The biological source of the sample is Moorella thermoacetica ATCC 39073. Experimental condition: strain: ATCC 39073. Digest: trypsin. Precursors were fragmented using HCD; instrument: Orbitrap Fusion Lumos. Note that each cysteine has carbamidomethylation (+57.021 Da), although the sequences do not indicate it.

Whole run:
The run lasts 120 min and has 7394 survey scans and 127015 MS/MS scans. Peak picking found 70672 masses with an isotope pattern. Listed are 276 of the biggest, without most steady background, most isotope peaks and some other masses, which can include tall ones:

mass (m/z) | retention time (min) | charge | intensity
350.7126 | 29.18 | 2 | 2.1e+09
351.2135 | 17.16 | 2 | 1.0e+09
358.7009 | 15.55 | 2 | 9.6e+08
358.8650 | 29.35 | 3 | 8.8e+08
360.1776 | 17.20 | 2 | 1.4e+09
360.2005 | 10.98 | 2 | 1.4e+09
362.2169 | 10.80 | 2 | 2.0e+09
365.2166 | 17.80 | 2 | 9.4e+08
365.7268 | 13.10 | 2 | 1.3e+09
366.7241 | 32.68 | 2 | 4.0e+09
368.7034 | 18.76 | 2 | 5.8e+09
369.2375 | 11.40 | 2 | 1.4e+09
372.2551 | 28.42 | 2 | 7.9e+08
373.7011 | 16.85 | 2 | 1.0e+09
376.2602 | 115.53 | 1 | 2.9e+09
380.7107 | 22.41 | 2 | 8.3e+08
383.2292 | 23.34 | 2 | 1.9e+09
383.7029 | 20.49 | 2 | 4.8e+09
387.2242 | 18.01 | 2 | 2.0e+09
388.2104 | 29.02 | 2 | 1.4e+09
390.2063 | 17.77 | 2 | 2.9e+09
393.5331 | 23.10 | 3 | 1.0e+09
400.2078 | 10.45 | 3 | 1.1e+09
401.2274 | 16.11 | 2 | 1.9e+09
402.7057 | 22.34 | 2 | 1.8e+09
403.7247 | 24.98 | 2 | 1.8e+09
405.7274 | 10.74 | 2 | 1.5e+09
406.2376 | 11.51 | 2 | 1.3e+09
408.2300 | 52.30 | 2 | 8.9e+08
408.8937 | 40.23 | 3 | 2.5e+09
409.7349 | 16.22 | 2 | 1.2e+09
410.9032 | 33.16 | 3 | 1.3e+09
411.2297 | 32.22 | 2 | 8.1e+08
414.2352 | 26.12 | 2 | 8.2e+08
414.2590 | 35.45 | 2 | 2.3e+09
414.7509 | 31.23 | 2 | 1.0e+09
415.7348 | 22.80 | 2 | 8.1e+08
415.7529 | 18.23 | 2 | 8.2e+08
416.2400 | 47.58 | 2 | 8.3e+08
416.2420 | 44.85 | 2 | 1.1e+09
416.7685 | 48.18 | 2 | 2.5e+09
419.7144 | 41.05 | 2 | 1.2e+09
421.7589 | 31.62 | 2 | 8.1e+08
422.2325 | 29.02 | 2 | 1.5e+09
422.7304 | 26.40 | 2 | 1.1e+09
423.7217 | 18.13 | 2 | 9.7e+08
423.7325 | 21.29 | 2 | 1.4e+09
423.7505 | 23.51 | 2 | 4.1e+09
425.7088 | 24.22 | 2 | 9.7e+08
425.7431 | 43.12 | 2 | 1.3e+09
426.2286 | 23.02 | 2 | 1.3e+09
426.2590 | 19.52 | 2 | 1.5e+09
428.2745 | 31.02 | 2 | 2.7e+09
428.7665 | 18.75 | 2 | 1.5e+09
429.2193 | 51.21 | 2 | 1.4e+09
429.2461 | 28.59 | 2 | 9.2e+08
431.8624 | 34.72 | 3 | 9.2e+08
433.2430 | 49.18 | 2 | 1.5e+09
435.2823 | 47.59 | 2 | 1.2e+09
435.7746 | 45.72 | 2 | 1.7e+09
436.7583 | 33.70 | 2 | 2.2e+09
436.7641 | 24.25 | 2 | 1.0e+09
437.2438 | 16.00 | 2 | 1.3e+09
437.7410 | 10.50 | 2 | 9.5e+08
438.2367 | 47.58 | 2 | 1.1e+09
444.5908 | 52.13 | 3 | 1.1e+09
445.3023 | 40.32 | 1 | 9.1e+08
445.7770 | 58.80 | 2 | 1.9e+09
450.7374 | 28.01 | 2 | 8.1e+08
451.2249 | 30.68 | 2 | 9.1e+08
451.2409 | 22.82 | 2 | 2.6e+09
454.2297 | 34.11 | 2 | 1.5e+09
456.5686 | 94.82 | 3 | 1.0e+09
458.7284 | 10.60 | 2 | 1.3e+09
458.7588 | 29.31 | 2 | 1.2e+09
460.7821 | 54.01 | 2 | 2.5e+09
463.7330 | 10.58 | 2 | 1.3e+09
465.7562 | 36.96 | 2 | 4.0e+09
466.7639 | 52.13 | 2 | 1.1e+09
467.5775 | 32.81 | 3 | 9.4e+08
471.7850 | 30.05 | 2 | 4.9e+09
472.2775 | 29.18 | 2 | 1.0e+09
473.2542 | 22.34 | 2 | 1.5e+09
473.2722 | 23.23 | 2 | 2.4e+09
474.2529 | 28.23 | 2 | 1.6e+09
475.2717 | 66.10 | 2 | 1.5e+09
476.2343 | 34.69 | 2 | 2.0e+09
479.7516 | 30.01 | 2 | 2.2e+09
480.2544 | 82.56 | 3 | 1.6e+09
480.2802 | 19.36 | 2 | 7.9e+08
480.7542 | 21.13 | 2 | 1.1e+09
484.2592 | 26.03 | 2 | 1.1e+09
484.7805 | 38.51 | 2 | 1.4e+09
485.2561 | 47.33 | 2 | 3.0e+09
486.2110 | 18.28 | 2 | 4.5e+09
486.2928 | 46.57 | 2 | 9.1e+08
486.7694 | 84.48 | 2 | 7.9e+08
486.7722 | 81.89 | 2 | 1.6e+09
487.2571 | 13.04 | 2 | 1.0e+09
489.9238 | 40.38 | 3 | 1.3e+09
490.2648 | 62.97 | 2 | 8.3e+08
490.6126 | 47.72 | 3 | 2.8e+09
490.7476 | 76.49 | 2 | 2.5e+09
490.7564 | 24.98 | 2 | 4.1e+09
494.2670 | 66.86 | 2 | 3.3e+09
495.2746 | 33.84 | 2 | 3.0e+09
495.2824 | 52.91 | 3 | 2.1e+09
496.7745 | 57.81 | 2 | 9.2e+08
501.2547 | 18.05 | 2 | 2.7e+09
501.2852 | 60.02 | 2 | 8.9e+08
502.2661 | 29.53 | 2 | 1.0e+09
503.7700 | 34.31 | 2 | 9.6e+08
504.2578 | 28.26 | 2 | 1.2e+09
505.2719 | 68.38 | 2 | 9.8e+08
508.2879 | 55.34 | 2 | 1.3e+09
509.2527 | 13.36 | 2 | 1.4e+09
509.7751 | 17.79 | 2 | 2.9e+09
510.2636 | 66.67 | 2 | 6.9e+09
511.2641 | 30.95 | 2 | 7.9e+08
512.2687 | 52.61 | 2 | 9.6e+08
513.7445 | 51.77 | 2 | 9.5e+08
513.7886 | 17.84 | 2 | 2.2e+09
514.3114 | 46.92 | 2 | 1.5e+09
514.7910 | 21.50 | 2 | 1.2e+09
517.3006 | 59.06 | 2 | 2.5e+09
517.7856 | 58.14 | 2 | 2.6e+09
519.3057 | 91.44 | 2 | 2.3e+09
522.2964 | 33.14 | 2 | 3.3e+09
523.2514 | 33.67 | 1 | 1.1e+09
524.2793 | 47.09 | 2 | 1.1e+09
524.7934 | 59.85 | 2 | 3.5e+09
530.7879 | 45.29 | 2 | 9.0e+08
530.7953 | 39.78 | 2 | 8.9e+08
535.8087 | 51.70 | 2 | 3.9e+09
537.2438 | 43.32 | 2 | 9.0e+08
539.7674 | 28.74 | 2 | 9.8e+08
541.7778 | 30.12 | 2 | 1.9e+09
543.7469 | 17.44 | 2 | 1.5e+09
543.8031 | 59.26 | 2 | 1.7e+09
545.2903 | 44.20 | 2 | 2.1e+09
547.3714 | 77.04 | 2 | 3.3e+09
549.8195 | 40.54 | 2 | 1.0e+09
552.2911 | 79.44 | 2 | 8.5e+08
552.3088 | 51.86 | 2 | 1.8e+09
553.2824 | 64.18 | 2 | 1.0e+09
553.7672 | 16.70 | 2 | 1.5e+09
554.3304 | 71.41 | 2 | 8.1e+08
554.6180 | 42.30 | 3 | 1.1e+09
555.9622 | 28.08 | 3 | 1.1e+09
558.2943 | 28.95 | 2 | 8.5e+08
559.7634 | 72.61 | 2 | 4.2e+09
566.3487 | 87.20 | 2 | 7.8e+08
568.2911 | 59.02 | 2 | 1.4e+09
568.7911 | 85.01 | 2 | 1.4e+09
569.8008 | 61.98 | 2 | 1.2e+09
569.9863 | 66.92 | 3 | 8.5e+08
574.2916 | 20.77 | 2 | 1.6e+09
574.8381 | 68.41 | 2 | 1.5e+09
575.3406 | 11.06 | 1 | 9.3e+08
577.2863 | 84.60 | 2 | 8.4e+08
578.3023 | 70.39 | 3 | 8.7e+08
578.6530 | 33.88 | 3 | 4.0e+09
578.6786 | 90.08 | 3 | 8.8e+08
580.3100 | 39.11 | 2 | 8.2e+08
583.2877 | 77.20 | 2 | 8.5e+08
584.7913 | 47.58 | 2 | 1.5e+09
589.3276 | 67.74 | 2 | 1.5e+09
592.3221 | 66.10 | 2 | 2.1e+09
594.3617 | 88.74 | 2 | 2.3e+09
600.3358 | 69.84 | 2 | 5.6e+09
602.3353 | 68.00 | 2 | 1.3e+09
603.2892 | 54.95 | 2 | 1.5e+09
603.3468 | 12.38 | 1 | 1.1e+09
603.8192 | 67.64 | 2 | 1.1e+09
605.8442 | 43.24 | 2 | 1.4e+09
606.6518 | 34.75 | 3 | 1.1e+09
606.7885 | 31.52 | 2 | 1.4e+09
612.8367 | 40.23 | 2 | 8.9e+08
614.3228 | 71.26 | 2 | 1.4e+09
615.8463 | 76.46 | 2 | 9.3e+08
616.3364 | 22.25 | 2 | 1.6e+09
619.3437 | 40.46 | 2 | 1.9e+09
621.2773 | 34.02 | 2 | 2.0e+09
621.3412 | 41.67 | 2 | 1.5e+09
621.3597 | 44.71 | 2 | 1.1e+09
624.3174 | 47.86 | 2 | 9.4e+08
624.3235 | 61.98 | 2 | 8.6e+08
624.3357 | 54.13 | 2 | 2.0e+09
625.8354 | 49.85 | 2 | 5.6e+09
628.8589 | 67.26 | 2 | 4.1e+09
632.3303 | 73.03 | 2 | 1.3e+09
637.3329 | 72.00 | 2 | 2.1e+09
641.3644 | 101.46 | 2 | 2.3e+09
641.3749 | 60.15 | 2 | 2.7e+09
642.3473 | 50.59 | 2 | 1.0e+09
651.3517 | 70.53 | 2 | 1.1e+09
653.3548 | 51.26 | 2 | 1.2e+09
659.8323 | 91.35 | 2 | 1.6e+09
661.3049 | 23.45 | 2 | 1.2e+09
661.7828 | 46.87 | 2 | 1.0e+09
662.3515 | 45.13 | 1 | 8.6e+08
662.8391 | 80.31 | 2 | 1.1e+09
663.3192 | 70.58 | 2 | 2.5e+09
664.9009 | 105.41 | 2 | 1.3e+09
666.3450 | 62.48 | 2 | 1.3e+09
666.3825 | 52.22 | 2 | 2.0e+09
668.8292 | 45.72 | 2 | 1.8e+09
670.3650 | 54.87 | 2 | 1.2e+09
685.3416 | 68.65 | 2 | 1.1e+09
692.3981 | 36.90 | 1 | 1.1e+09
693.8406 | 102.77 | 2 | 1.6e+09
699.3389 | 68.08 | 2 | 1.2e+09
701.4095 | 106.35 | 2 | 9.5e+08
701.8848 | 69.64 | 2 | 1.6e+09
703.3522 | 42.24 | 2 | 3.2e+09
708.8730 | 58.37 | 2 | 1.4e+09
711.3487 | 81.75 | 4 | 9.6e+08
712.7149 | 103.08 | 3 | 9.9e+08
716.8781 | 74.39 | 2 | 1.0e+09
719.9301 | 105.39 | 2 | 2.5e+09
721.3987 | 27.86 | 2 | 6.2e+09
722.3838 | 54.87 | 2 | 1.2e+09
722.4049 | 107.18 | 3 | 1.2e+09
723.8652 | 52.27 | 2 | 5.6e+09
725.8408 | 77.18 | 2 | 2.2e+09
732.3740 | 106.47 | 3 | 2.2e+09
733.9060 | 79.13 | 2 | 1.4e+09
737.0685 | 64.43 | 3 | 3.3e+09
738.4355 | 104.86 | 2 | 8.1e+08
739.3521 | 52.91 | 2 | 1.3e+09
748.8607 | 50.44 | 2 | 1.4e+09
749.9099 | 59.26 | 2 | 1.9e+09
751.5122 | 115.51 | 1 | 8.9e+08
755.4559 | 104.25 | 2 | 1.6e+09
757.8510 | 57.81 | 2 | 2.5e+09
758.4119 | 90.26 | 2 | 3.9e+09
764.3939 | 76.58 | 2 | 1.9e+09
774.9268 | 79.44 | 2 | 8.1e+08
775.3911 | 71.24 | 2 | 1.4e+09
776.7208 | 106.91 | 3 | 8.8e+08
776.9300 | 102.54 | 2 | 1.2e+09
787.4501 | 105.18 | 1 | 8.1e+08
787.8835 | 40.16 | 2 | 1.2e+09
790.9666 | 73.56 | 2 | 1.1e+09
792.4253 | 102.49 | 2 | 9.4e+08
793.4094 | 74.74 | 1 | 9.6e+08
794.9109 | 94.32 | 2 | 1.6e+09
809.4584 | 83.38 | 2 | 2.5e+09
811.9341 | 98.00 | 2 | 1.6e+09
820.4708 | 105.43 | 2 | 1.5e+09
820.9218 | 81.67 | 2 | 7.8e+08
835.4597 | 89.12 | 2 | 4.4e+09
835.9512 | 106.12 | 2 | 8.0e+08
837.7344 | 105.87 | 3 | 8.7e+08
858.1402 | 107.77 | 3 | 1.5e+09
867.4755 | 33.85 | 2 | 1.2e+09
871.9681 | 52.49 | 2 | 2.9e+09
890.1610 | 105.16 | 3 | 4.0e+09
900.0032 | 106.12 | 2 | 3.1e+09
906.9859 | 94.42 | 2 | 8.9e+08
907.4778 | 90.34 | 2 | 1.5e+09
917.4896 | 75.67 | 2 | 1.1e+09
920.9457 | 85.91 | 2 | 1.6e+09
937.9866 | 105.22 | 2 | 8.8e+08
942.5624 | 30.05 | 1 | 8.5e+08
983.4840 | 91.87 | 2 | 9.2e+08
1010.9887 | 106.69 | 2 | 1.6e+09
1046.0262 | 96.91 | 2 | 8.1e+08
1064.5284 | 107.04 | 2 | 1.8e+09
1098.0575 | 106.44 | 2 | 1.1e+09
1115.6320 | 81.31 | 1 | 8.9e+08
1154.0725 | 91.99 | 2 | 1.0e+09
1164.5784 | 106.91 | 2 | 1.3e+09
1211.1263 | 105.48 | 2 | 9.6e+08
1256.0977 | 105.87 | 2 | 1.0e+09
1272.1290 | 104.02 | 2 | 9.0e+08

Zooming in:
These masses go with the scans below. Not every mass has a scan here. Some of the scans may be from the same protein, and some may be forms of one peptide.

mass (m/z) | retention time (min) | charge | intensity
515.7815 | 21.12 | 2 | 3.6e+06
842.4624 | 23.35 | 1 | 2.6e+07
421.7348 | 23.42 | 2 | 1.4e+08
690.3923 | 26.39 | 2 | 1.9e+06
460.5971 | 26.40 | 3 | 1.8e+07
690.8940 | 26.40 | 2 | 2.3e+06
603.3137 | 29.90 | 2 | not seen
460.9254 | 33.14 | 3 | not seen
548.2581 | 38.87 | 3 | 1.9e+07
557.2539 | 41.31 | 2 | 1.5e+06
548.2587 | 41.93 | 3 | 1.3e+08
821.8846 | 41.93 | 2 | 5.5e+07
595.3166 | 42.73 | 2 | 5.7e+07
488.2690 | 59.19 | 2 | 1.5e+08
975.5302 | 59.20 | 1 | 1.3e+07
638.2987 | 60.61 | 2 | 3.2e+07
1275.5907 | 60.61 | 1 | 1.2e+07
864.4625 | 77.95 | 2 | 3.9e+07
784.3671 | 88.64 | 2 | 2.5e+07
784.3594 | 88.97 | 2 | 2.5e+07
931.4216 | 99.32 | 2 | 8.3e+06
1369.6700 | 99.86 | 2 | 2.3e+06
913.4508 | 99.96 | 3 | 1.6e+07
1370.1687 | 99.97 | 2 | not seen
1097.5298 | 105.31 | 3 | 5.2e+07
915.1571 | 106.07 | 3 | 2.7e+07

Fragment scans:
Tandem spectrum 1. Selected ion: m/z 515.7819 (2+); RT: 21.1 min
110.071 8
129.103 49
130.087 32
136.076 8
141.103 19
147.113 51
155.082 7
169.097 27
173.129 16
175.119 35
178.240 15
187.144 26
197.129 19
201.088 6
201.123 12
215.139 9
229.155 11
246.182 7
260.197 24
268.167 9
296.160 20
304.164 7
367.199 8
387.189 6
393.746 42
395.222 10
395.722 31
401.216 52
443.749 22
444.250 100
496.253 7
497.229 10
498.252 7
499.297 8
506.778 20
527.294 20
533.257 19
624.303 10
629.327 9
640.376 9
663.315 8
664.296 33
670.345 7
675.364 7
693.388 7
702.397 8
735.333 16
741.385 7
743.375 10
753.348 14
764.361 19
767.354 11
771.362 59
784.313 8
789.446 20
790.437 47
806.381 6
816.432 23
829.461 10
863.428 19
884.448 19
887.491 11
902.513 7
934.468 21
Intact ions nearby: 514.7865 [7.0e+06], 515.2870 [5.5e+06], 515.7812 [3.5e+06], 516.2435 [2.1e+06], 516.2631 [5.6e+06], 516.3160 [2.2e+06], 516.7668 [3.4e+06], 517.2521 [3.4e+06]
Top candidate: TLNGSGVAVGR
Certainty: 0.35
From: Serine--tRNA ligase (serS, Q2RMH8), if the peptide is right
Interpreted peaks:
175.119 y1
702.397 y8
816.432 y9
215.139 b2
629.327 b7
197.129 b2-H2O
187.144 a2
506.778 p-H2O^2

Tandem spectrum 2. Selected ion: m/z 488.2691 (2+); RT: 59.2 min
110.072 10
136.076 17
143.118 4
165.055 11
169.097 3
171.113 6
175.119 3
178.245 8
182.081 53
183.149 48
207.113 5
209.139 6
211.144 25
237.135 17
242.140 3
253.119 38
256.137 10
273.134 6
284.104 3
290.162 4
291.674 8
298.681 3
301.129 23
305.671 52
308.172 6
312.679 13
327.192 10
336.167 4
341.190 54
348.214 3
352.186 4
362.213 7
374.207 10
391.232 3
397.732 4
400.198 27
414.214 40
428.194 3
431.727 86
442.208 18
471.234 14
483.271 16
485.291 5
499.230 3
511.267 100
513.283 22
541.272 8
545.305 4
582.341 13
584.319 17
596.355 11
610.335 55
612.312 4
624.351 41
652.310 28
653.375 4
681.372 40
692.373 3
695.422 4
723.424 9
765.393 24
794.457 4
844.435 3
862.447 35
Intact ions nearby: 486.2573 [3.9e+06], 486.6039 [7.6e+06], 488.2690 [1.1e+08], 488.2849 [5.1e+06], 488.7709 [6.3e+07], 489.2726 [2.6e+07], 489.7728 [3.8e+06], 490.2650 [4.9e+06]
Top candidate: LPIYHVAY
Certainty: 0.99
From: Serine--tRNA ligase (serS, Q2RMH8)
Interpreted peaks:
182.081 y1
253.119 y2
352.186 y3
652.310 y5
765.393 y6
862.447 y7
431.727 y7^2
211.144 b2
624.351 b5
312.679 b5^2
723.424 b6
362.213 b6^2
794.457 b7
397.732 b7^2
471.234 y4-H2O
183.149 a2
596.355 a5
695.422 a6
308.172 int HVA
374.207 int PIY
400.198 int YHV
414.214 int IYH
511.267 int PIYH
513.283 int IYHV
610.335 int PIYHV
681.372 int PIYHVA
110.072 imm(H)
136.076 imm(Y)

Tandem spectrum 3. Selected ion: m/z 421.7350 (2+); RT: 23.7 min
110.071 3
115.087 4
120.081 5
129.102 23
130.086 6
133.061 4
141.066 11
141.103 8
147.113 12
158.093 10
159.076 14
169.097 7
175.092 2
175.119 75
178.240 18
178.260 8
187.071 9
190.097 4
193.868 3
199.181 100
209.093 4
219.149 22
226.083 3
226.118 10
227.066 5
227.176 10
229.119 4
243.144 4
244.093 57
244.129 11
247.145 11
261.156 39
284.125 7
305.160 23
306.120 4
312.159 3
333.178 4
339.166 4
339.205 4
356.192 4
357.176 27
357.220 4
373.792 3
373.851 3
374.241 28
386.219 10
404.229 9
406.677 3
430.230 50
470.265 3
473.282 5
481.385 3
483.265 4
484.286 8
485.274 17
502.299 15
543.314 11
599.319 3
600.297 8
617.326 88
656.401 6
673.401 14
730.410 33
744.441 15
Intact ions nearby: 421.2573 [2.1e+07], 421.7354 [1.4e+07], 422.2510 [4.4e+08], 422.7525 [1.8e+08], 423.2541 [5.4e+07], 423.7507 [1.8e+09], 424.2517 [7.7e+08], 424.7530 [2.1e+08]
Top candidate: GEILPGEK
Certainty: 0.80
From: Serine--tRNA ligase (serS, Q2RMH8), if the peptide is right
Interpreted peaks:
147.113 y1
333.178 y3
430.230 y4
543.314 y5
656.401 y6
187.071 b2
129.102 y1-H2O
130.086 y1-NH3
159.076 a2
Probably co-isolated: LIDQLNK [z=2] - b2 227.176, y2 261.156, y3 374.241, b4 470.265, y4 502.299, y5 617.326, y6 730.410

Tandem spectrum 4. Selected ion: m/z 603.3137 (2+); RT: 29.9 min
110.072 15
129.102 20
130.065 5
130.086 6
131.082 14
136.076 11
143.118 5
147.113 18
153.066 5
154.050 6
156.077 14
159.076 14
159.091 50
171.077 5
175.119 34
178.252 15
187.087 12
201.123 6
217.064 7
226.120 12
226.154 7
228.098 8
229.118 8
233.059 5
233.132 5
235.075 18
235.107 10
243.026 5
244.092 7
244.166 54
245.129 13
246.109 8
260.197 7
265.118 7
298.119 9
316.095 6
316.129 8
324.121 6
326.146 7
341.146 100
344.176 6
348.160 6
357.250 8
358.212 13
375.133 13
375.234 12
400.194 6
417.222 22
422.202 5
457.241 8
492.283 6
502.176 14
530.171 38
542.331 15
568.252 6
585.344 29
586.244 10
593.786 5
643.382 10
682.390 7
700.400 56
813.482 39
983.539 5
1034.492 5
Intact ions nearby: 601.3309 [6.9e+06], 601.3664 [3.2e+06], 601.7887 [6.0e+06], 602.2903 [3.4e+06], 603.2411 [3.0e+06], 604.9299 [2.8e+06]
Top candidate: SASM(ox)LGTGQLPK
Certainty: 0.99
From: Serine--tRNA ligase (serS, Q2RMH8)
Interpreted peaks:
147.113 y1
244.166 y2
357.250 y3
542.331 y5
643.382 y6
700.400 y7
813.482 y8
159.076 b2
246.109 b3
129.102 y1-H2O
130.086 y1-NH3
226.154 y2-H2O
682.390 y7-H2O
228.098 b3-H2O
375.133 b4-H2O
131.082 a2
348.160 int SM(ox)L

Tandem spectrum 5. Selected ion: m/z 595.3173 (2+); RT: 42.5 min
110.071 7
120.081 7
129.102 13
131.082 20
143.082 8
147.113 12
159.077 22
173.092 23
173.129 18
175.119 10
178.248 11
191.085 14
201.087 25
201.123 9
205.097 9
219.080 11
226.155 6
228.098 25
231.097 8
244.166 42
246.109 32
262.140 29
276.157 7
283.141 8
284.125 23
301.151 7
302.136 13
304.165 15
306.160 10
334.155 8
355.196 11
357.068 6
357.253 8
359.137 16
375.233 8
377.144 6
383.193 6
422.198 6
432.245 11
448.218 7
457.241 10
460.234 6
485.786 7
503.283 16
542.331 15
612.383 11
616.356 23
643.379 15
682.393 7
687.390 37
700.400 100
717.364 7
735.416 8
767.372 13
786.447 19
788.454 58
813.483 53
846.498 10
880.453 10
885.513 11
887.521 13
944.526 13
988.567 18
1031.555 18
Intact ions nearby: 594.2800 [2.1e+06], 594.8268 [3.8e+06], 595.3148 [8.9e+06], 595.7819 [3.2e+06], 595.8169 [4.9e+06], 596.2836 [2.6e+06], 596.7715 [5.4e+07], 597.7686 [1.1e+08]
Compared with scan 4, this peptide measures about 15.99 Da lighter. The peaks in common include scan 4's b3, y1, y2, y3, y5, y6, y7 and y8.
Top candidate: SASMLGTGQLPK
Certainty: 0.99
From: Serine--tRNA ligase (serS, Q2RMH8)
Interpreted peaks:
147.113 y1
244.166 y2
357.253 y3
542.331 y5
643.379 y6
700.400 y7
813.483 y8
944.526 y9
1031.555 y10
159.077 b2
246.109 b3
129.102 y1-H2O
226.155 y2-H2O
682.393 y7-H2O
228.098 b3-H2O
359.137 b4-H2O
131.082 a2

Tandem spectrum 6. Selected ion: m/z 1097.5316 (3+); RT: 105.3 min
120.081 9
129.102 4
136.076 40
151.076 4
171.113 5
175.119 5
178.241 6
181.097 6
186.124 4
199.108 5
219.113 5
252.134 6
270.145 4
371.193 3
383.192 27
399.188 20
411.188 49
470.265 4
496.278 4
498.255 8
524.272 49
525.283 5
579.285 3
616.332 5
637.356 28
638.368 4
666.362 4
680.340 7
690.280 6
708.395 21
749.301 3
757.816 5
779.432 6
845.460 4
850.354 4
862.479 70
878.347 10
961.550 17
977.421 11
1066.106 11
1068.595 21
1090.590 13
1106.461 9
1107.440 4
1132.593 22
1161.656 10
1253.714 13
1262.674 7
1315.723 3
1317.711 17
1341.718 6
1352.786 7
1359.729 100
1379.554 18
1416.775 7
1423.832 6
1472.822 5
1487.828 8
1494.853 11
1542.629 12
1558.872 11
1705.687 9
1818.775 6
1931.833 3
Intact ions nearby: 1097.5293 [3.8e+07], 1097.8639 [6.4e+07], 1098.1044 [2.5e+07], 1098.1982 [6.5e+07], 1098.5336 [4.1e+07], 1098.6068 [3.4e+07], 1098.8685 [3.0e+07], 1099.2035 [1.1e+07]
Top candidate: FAEDMFHVEGTDYYLIPTAEVPVTNLYR
Certainty: 0.99
From: Serine--tRNA ligase (serS, Q2RMH8)
Interpreted peaks:
175.119 y1
666.362 y5
862.479 y7
961.550 y8
1090.590 y9
1262.674 y11
1359.729 y12
1472.822 y13
219.113 b2
878.347 b7
977.421 b8
1106.461 b9
1379.554 b12
690.280 b12^2
1542.629 b13
1705.687 b14
1818.775 b15
1931.833 b16
845.460 y7-NH3
1341.718 y12-H2O
850.354 a7
171.113 int PT-CO
181.097 int PT-H2O
199.108 int PT
252.134 int PTA-H2O
270.145 int PTA
399.188 int PTAE
498.255 int PTAEV
120.081 imm(F)
136.076 imm(Y)

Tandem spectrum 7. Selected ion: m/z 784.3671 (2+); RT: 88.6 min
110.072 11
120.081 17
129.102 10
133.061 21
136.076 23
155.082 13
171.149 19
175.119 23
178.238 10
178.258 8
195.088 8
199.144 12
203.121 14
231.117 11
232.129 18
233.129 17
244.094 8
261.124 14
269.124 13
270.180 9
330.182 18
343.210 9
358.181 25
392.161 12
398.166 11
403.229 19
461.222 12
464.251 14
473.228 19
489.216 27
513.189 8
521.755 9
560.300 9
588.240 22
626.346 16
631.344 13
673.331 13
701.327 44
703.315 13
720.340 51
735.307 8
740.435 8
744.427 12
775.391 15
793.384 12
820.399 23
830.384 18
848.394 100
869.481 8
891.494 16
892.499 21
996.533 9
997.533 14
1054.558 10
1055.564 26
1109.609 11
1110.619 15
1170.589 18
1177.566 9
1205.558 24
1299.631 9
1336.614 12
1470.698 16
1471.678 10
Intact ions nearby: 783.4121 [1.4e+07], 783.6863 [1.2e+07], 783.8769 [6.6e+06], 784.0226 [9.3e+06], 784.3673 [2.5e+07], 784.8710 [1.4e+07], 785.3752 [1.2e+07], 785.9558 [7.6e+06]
Top candidate: HGYTEIFPPYMVN
Certainty: 0.99
From: Serine--tRNA ligase (serS, Q2RMH8)
Interpreted peaks:
133.061 y1
232.129 y2
720.340 y6
195.088 b2
588.240 b5
701.327 b6
848.394 b7
473.228 b8^2
521.755 b9^2
1205.558 b10
1336.614 b11
703.315 y6-NH3
830.384 b7-H2O
673.331 a6
820.399 a7
1177.566 a10
392.161 int PYM
489.216 int PPYM
110.072 imm(H)
120.081 imm(F)
136.076 imm(Y)

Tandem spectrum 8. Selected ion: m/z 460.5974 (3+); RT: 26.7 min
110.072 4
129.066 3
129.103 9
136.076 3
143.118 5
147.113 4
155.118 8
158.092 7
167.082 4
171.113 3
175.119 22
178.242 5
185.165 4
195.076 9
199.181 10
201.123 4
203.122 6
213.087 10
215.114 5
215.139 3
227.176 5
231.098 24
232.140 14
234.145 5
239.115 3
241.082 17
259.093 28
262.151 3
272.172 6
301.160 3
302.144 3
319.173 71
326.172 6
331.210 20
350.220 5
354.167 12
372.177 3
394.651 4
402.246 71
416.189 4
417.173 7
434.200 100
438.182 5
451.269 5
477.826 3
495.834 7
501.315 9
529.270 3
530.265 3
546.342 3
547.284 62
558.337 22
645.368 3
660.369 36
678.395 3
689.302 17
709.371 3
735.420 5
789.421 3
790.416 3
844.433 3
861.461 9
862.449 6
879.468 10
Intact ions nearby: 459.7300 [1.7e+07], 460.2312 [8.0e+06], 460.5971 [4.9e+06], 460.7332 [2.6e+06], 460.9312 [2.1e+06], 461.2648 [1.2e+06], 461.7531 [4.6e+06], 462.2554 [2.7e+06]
Top candidate: LVHTLNGSGVAVGR
Certainty: 0.99
From: Serine--tRNA ligase (serS, Q2RMH8)
Interpreted peaks:
175.119 y1
232.140 y2
331.210 y3
402.246 y4
501.315 y5
558.337 y6
645.368 y7
350.220 b3
451.269 b4
678.395 b6
735.420 b7
879.468 b9
158.092 y1-NH3
215.114 y2-NH3
546.342 b5-H2O
861.461 b9-H2O
862.449 b9-NH3
185.165 a2
110.072 imm(H)
Probably co-isolated: EELLDGSR [z=2] - b2 259.093, y2 262.151, y3 319.173, b3 372.177, y4 434.200, y5 547.284, y6 660.369

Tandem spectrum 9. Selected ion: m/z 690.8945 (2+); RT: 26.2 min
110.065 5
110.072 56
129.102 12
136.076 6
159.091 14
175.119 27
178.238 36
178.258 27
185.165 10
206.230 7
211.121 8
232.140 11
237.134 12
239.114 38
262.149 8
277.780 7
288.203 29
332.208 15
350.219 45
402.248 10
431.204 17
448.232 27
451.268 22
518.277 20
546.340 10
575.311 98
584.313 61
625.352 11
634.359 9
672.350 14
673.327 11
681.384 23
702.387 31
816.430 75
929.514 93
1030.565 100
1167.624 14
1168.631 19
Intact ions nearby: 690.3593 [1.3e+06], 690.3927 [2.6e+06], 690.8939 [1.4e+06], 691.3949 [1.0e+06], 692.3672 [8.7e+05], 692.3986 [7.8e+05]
Top candidate: LVHTLNGSGVAVGR picked at isotope +1
Certainty: 0.99
From: Serine--tRNA ligase (serS, Q2RMH8)
Interpreted peaks:
175.119 y1
232.140 y2
402.248 y4
702.387 y8
816.430 y9
929.514 y10
1030.565 y11
1167.624 y12
584.313 y12^2
350.219 b3
451.268 b4
575.311 y12-H2O^2
332.208 b3-H2O
546.340 b5-H2O
185.165 a2
681.384 p-H2O^2
211.121 int HT-CO
237.134 int VH
239.114 int HT
110.072 imm(H)
1168.631 y12 13C

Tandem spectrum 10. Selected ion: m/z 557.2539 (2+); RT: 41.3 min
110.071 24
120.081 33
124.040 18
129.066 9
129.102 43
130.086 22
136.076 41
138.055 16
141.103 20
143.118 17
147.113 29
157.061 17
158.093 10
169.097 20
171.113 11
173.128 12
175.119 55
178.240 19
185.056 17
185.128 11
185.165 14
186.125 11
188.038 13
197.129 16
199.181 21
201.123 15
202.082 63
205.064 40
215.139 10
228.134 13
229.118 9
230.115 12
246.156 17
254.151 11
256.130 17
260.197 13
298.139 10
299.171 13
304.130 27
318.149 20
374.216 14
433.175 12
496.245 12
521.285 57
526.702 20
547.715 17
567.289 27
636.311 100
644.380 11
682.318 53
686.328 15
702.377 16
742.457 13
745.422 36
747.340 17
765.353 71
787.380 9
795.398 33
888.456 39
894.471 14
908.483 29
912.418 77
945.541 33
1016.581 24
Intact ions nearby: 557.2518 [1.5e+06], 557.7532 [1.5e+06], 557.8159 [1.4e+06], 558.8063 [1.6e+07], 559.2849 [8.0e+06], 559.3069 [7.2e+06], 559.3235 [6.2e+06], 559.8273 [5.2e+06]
Top candidate: SNFEDFQAR
Certainty: 0.99
From: Serine--tRNA ligase (serS, Q2RMH8)
Interpreted peaks:
175.119 y1
246.156 y2
374.216 y3
521.285 y4
636.311 y5
765.353 y6
912.418 y7
202.082 b2
158.093 y1-NH3
747.340 y6-H2O
185.056 b2-NH3
120.081 imm(F)

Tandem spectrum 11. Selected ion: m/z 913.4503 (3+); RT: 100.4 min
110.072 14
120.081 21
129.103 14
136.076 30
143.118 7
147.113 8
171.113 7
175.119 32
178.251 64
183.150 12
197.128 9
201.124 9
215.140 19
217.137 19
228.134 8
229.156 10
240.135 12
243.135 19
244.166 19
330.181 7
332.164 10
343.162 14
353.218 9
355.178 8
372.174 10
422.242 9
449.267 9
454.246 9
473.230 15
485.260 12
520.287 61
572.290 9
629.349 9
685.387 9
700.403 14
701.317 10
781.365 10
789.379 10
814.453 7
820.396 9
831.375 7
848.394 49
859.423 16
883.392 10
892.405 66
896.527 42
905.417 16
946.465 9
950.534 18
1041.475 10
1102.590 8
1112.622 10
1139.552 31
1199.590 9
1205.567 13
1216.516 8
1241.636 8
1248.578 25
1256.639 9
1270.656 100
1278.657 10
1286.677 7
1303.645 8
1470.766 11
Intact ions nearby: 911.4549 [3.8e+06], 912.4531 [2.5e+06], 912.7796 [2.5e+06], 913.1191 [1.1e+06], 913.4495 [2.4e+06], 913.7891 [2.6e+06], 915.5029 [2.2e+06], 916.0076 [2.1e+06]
Against scan 7, the neutral mass is about 1170.61 Da heavier. Recurring here: that scan's b6, b7, b8^2 and b10. Moved by the same mass: scan 7's y1 to 1303.645 (y13 here).
Top candidate: HGYTEIFPPYMVNSASMLGTGQLPK
Certainty: 0.90
From: Serine--tRNA ligase (serS, Q2RMH8)
Interpreted peaks:
147.113 y1
244.166 y2
700.403 y7
1102.590 y11
1303.645 y13
701.317 b6
848.394 b7
473.230 b8^2
1205.567 b10
129.103 y1-H2O
820.396 a7
110.072 imm(H)
120.081 imm(F)
136.076 imm(Y)

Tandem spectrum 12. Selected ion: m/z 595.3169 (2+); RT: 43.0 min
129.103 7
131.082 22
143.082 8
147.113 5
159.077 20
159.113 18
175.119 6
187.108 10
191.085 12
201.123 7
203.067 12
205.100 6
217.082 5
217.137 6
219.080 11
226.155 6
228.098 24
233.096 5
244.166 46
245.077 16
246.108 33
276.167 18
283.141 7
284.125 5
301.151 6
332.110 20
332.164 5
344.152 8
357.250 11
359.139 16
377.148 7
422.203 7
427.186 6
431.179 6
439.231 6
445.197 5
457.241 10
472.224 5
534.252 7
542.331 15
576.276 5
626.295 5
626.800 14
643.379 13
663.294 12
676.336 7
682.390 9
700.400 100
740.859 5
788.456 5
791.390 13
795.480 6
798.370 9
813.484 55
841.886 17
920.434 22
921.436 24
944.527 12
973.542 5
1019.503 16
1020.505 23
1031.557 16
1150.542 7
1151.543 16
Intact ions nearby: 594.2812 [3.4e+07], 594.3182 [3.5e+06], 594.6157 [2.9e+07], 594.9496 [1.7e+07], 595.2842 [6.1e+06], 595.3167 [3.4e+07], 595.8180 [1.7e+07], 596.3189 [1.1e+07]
The same precursor as scan 5 and at about the same time. Shared peaks include that scan's y2, y3, y5, y6, y7, y8, y9 and y10.
Top candidate: SASMLGTGQLPK
Certainty: 0.99
From: Serine--tRNA ligase (serS, Q2RMH8)
Interpreted peaks:
147.113 y1
244.166 y2
357.250 y3
542.331 y5
643.379 y6
700.400 y7
813.484 y8
944.527 y9
1031.557 y10
159.077 b2
246.108 b3
377.148 b4
129.103 y1-H2O
226.155 y2-H2O
682.390 y7-H2O
795.480 y8-H2O
228.098 b3-H2O
359.139 b4-H2O
472.224 b5-H2O
131.082 a2
191.085 int SM-CO
219.080 int SM
332.164 int SML

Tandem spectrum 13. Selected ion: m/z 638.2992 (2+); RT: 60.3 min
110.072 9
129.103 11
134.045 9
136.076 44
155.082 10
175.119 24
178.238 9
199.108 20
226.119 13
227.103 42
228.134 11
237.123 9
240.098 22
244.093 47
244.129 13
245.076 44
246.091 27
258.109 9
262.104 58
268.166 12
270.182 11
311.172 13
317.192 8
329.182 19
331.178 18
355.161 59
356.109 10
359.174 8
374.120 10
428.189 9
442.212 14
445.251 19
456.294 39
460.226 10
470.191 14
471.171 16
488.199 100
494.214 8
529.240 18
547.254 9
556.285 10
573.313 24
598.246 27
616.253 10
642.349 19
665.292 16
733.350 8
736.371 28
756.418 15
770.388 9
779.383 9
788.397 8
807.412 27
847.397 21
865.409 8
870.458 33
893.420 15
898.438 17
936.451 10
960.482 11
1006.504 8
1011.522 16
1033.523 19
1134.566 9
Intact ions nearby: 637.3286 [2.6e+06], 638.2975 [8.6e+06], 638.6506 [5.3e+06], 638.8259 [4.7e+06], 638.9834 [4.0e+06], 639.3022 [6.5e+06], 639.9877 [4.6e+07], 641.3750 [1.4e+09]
Top candidate: MGGLTSIQPEQD
Certainty: 0.99
From: Serine--tRNA ligase (serS, Q2RMH8)
Interpreted peaks:
134.045 y1
262.104 y2
488.199 y4
616.253 y5
246.091 b3
359.174 b4
460.226 b5
547.254 b6
788.397 b8
244.093 y2-H2O
245.076 y2-NH3
374.120 y3-NH3
470.191 y4-H2O
471.171 y4-NH3
598.246 y5-H2O
442.212 b5-H2O
529.240 b6-H2O
770.388 b8-H2O
331.178 a4
228.134 int GGL
311.172 int SIQ-H2O
329.182 int SIQ
355.161 int QPE

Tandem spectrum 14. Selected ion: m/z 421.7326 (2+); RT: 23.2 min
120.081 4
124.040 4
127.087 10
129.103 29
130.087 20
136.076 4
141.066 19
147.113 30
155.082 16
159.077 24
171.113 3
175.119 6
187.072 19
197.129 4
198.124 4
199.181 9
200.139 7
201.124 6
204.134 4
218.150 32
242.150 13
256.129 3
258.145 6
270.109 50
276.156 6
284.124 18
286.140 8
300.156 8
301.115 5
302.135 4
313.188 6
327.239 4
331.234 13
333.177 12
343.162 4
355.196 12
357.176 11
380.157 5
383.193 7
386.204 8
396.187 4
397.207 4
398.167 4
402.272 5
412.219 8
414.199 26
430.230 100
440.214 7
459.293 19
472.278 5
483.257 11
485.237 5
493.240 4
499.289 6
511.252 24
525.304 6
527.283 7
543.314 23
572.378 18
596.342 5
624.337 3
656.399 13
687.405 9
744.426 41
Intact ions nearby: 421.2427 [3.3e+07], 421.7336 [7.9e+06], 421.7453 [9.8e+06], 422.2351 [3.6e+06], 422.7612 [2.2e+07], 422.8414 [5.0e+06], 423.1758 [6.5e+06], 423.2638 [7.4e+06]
Top candidate: GEILPGEK
Certainty: 0.90
From: Serine--tRNA ligase (serS, Q2RMH8)
Interpreted peaks:
147.113 y1
276.156 y2
333.177 y3
430.230 y4
543.314 y5
656.399 y6
187.072 b2
300.156 b3
129.103 y1-H2O
130.087 y1-NH3
258.145 y2-H2O
412.219 y4-H2O
525.304 y5-H2O
159.077 a2
284.124 int PGE
397.207 int LPGE

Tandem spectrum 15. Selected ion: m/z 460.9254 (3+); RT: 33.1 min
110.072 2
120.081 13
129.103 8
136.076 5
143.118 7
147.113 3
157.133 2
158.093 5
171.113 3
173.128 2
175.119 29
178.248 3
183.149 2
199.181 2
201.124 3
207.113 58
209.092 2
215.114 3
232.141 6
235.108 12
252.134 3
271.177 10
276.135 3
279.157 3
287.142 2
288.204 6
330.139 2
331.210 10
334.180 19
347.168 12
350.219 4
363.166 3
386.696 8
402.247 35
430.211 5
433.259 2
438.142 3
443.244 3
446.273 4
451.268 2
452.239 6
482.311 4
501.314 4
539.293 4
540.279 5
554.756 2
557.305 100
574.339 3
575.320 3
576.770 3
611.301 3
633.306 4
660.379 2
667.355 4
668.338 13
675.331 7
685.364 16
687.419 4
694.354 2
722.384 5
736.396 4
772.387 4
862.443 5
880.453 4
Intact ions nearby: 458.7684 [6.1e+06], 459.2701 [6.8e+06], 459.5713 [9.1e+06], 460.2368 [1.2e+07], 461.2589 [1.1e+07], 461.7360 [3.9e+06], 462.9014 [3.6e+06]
Against scan 8, the neutral mass is about 0.98 Da heavier. Shared peaks include that scan's b3, b4, y1, y2, y3, y4 and y5. Moved by the same mass: scan 8's b7 to 736.396, b9 to 880.453.
Top candidate: LVHTLN(deam)GSGVAVGR
Certainty: 0.90
From: Serine--tRNA ligase (serS, Q2RMH8)
Interpreted peaks:
175.119 y1
232.141 y2
331.210 y3
402.247 y4
501.314 y5
350.219 b3
451.268 b4
736.396 b7
880.453 b9
575.320 b12^2
158.093 y1-NH3
215.114 y2-NH3
685.364 y8-NH3
433.259 b4-H2O
862.443 b9-H2O
110.072 imm(H)

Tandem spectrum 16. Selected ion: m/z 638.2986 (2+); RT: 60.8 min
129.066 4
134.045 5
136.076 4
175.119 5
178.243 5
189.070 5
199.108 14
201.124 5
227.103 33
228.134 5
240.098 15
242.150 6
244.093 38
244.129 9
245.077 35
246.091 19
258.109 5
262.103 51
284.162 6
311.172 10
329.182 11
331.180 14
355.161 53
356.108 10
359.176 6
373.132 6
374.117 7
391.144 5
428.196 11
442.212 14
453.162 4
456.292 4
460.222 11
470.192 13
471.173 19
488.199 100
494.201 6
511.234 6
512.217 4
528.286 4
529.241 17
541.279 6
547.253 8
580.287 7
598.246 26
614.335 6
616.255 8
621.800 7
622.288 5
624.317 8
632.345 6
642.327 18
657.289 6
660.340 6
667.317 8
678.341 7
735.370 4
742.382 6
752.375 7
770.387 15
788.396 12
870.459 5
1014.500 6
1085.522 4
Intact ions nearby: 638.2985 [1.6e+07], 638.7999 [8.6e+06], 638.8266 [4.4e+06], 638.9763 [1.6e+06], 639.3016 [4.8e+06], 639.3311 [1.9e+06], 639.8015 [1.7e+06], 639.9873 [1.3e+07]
Same precursor as scan 13. The peaks in common include scan 13's b4, b5, b6, b8, y1, y2, y4 and y5.
Top candidate: MGGLTSIQPEQD
Certainty: 0.99
From: Serine--tRNA ligase (serS, Q2RMH8)
Interpreted peaks:
134.045 y1
262.103 y2
391.144 y3
488.199 y4
616.255 y5
189.070 b2
246.091 b3
359.176 b4
460.222 b5
547.253 b6
660.340 b7
788.396 b8
1014.500 b10
244.093 y2-H2O
245.077 y2-NH3
373.132 y3-H2O
374.117 y3-NH3
470.192 y4-H2O
471.173 y4-NH3
598.246 y5-H2O
442.212 b5-H2O
529.241 b6-H2O
642.327 b7-H2O
770.387 b8-H2O
331.180 a4
632.345 a7
199.108 int PE-CO
201.124 int SI
227.103 int PE
228.134 int GGL
240.098 int EQ-H2O
242.150 int IQ
258.109 int EQ
311.172 int SIQ-H2O
329.182 int SIQ
355.161 int QPE

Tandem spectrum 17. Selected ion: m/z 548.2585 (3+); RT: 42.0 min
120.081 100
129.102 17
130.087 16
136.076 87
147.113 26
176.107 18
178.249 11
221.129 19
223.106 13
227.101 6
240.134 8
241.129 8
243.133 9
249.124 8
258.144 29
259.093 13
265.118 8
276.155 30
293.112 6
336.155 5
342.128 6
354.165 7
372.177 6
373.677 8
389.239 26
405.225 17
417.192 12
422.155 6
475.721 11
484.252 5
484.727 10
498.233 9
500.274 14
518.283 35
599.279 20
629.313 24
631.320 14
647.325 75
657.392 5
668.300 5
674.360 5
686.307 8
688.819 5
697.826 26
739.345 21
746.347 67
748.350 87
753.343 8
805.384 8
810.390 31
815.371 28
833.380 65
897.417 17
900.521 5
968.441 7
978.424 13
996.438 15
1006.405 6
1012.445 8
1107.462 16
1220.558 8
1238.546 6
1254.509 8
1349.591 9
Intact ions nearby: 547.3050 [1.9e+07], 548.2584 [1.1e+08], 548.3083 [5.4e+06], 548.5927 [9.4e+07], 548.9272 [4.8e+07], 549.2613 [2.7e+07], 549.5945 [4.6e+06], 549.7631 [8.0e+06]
Top candidate: FTRPEDSYEELEK
Certainty: 0.99
From: Serine--tRNA ligase (serS, Q2RMH8)
Interpreted peaks:
147.113 y1
276.155 y2
389.239 y3
518.283 y4
647.325 y5
810.390 y6
897.417 y7
1012.445 y8
1238.546 y10
697.826 y11^2
748.350 y12^2
249.124 b2
405.225 b3
631.320 b5
746.347 b6
373.677 b6^2
833.380 b7
417.192 b7^2
996.438 b8
129.102 y1-H2O
130.087 y1-NH3
258.144 y2-H2O
500.274 y4-H2O
629.313 y5-H2O
688.819 y11-H2O^2
739.345 y12-H2O^2
815.371 b7-H2O
978.424 b8-H2O
1349.591 b11-H2O
221.129 a2
805.384 a7
968.441 a8
227.101 int PE
243.133 int EL
259.093 int EE
265.118 int YE-CO
293.112 int YE
342.128 int PED
354.165 int EEL-H2O
372.177 int EEL
422.155 int YEE
484.252 int TRPE
498.233 int RPED
120.081 imm(F)
136.076 imm(Y)

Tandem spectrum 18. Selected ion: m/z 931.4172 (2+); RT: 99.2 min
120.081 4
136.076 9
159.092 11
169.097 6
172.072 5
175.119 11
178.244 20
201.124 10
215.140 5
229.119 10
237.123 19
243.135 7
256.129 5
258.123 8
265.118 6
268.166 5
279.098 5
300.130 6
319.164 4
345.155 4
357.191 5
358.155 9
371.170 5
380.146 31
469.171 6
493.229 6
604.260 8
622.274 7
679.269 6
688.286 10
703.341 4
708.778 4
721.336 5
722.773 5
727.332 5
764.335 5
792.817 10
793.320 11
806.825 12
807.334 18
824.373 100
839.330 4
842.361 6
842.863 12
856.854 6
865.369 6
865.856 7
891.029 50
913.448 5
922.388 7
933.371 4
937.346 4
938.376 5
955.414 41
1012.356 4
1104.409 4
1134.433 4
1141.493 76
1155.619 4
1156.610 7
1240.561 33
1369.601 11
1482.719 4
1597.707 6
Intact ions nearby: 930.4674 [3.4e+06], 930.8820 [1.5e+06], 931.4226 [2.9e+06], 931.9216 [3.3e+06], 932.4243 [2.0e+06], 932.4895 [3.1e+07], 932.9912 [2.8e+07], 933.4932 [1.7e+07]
Top candidate: TYDLEVWMPGTACYR
Certainty: 0.99
From: Serine--tRNA ligase (serS, Q2RMH8)
Interpreted peaks:
175.119 y1
824.373 y7
955.414 y8
1141.493 y9
1240.561 y10
1369.601 y11
1597.707 y13
265.118 b2
380.146 b3
493.229 b4
622.274 b5
721.336 b6
938.376 y8-NH3
604.260 b5-H2O
237.123 a2
201.124 int DL-CO
215.140 int LE-CO
229.119 int DL
243.135 int LE
256.129 int PGT
279.098 int YD
136.076 imm(Y)
159.092 imm(W)

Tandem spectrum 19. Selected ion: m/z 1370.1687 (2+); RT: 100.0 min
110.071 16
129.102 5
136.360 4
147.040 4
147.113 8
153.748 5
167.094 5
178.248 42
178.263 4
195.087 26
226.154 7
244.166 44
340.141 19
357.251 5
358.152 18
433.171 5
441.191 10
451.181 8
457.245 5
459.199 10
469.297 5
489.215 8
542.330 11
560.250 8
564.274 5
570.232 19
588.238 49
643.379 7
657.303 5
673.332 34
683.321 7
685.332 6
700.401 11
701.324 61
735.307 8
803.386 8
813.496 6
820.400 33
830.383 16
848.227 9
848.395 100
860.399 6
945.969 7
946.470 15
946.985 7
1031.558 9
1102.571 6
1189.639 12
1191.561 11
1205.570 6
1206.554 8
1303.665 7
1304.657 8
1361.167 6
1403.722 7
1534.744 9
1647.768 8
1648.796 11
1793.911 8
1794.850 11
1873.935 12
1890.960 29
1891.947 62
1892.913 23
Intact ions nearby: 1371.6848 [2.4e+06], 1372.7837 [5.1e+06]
Against scan 11, this peptide measures about 0.99 Da heavier. Recurring here: scan 11's b6, b7, b10, y1, y2 and y7. Shifted by that mass: that scan's y13 to 1304.657.
Top candidate: HGYTEIFPPYMVN(deam)SASMLGTGQLPK
Certainty: 0.95
From: Serine--tRNA ligase (serS, Q2RMH8)
Interpreted peaks:
147.113 y1
244.166 y2
357.251 y3
542.330 y5
643.379 y6
700.401 y7
813.496 y8
1031.558 y10
1189.639 y12
1304.657 y13
1403.722 y14
1534.744 y15
1794.850 y17
1891.947 y18
946.470 y18^2
195.087 b2
358.152 b3
459.199 b4
588.238 b5
701.324 b6
848.395 b7
1205.570 b10
129.102 y1-H2O
226.154 y2-H2O
1873.935 y18-H2O
340.141 b3-H2O
441.191 b4-H2O
570.232 b5-H2O
683.321 b6-H2O
830.383 b7-H2O
167.094 a2
560.250 a5
673.332 a6
820.400 a7
1361.167 p-H2O^2
451.181 int GYTE
489.215 int PPYM
110.071 imm(H)

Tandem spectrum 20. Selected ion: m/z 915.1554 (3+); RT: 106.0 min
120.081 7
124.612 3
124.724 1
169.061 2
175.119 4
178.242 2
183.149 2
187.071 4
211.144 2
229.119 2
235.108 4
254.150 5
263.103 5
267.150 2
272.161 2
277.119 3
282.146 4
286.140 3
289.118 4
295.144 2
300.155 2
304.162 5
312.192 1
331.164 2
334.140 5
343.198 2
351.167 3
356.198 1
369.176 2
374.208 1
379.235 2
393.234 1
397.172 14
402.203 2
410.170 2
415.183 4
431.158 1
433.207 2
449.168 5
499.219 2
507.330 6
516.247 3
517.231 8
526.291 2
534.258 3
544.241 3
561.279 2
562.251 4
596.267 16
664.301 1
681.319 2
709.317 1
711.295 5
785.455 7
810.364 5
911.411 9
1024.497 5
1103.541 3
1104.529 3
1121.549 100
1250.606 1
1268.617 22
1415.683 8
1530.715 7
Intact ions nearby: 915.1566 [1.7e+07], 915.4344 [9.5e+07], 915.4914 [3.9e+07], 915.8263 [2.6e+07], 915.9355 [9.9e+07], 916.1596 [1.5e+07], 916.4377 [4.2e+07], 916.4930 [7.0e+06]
Top candidate: TVAAILENYQQEDGTVLIPPALKPY
Certainty: 0.40
From: Serine--tRNA ligase (serS, Q2RMH8), if the peptide is right
Interpreted peaks:
785.455 y7
393.234 y7^2
272.161 b3
343.198 b4
254.150 b3-H2O

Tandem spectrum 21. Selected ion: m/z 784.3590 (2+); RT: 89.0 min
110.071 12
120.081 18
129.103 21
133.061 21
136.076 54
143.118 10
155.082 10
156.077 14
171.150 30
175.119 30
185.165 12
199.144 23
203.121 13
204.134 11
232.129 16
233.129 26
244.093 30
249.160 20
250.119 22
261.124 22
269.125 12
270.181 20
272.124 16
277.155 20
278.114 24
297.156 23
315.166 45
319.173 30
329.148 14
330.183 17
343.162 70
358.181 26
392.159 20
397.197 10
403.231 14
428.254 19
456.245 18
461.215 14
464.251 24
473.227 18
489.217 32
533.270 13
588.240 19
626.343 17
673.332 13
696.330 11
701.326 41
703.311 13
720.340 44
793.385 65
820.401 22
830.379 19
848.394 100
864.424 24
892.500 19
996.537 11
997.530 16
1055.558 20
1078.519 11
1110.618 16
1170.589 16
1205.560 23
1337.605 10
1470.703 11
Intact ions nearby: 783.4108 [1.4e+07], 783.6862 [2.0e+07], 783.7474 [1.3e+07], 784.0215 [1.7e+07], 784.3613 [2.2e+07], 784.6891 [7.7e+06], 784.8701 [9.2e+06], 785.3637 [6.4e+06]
Same precursor as scan 7 and at about the same time. The peaks in common include that scan's b5, b6, b7, b8^2, b10, y1, y2 and y6.
Top candidate: HGYTEIFPPYMVN
Certainty: 0.90
From: Serine--tRNA ligase (serS, Q2RMH8)
Interpreted peaks:
133.061 y1
232.129 y2
720.340 y6
588.240 b5
701.326 b6
848.394 b7
473.227 b8^2
1205.560 b10
703.311 y6-NH3
830.379 b7-H2O
673.332 a6
820.401 a7
489.217 int PPYM
110.071 imm(H)
120.081 imm(F)
136.076 imm(Y)

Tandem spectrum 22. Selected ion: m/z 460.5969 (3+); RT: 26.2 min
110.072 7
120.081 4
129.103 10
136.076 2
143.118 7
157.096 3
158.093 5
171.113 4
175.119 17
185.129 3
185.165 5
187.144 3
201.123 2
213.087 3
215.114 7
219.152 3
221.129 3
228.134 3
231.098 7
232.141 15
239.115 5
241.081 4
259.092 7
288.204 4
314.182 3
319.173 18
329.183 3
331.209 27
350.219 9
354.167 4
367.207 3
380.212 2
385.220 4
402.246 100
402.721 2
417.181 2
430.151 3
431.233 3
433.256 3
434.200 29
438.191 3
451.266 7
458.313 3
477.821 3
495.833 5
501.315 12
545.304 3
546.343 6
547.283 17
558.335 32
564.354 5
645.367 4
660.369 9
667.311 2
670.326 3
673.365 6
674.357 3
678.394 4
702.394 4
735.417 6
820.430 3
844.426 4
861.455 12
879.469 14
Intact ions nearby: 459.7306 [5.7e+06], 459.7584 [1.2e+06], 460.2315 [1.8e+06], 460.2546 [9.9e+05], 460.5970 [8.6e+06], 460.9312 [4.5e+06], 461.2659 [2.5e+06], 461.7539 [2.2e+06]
Same precursor as scan 8 and at about the same time. Recurring here: that scan's b9, y1, y2, y3, y4, y5, y6 and y7.
Top candidate: LVHTLNGSGVAVGR
Certainty: 0.99
From: Serine--tRNA ligase (serS, Q2RMH8)
Interpreted peaks:
175.119 y1
232.141 y2
331.209 y3
402.246 y4
501.315 y5
558.335 y6
645.367 y7
702.394 y8
350.219 b3
451.266 b4
564.354 b5
678.394 b6
735.417 b7
879.469 b9
158.093 y1-NH3
215.114 y2-NH3
314.182 y3-NH3
385.220 y4-NH3
433.256 b4-H2O
546.343 b5-H2O
402.721 b8-H2O^2
861.455 b9-H2O
431.233 b9-H2O^2
185.165 a2
129.103 int GV-CO
143.118 int VA-CO
157.096 int GV
171.113 int VA
228.134 int LN
239.115 int HT
329.183 int TLN
110.072 imm(H)
Probably co-isolated: EELLDGSR [z=2] - b2 259.092, y3 319.173, y4 434.200, y5 547.283, y6 660.369

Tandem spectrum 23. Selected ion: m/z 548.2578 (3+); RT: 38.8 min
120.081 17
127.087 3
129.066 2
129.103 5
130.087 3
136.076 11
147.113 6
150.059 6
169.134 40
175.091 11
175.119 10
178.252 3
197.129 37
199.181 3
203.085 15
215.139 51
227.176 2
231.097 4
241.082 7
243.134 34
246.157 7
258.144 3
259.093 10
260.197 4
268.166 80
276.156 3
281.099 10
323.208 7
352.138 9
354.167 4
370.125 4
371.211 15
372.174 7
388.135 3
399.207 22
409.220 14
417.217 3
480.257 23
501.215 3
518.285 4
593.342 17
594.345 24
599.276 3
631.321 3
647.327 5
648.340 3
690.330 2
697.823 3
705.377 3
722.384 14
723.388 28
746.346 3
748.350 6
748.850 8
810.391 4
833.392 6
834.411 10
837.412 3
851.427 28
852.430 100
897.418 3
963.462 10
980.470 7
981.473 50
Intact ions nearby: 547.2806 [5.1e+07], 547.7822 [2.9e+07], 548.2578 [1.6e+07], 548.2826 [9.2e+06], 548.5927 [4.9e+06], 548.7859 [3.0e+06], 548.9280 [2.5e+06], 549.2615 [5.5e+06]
The same precursor as scan 17, but 3 min earlier. Recurring here: scan 17's y1, y2, y4, y5, y6, y7, y11^2 and y12^2.
Top candidate: FTRPEDSYEELEK
Certainty: 0.90
From: Serine--tRNA ligase (serS, Q2RMH8)
Interpreted peaks:
147.113 y1
276.156 y2
518.285 y4
647.327 y5
810.391 y6
897.418 y7
697.823 y11^2
748.350 y12^2
631.321 b5
746.346 b6
833.392 b7
129.103 y1-H2O
130.087 y1-NH3
258.144 y2-H2O
120.081 imm(F)
136.076 imm(Y)
748.850 y12^2 13C
Probably co-isolated: IEEELAYAR [z=2] - y1 175.119, b2 243.134, y2 246.157, b3 372.174, y3 409.220, y4 480.257, y5 593.342, y6 722.384, y7 851.427, y8 980.470

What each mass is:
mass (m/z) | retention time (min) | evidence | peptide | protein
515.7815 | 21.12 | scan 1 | TLNGSGVAVGR (only a guess) | serS, if the peptide is right
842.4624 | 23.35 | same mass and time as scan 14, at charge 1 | GEILPGEK | serS
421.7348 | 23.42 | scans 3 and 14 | GEILPGEK | serS
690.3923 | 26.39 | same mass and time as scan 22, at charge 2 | LVHTLNGSGVAVGR | serS
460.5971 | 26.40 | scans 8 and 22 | LVHTLNGSGVAVGR | serS
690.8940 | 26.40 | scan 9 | LVHTLNGSGVAVGR picked at isotope +1 | serS
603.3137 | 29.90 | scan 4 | SASM(ox)LGTGQLPK | serS
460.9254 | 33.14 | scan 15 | LVHTLN(deam)GSGVAVGR | serS
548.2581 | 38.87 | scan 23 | FTRPEDSYEELEK | serS
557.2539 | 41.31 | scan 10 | SNFEDFQAR | serS
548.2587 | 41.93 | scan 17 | FTRPEDSYEELEK | serS
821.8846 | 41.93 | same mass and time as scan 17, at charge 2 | FTRPEDSYEELEK | serS
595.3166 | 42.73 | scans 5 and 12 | SASMLGTGQLPK | serS
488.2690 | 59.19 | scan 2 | LPIYHVAY | serS
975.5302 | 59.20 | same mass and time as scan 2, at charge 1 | LPIYHVAY | serS
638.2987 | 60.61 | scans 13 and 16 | MGGLTSIQPEQD | serS
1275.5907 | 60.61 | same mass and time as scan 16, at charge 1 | MGGLTSIQPEQD | serS
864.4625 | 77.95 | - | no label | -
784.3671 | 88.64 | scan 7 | HGYTEIFPPYMVN | serS
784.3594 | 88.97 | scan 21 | HGYTEIFPPYMVN | serS
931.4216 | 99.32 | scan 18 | TYDLEVWMPGTACYR | serS
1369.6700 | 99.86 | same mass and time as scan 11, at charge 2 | HGYTEIFPPYMVNSASMLGTGQLPK | serS
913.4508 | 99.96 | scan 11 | HGYTEIFPPYMVNSASMLGTGQLPK | serS
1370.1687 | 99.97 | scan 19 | HGYTEIFPPYMVN(deam)SASMLGTGQLPK | serS
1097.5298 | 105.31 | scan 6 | FAEDMFHVEGTDYYLIPTAEVPVTNLYR | serS
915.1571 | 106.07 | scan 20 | TVAAILENYQQEDGTVLIPPALKPY (only a guess) | serS, if the peptide is right

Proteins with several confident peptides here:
- Scans 2, 4, 5, 6, 7, 8, 9, 10, 11, 12, 13, 14, 15, 16, 17, 18, 19, 21, 22 and 23: 11 peptides of Serine--tRNA ligase (serS, Q2RMH8). These scans cover residues 188-256, 288-300, 333-347, 353-361, 377-390 and 416-427 of its 427 residues. Scans 1, 3 and 20 may belong here too.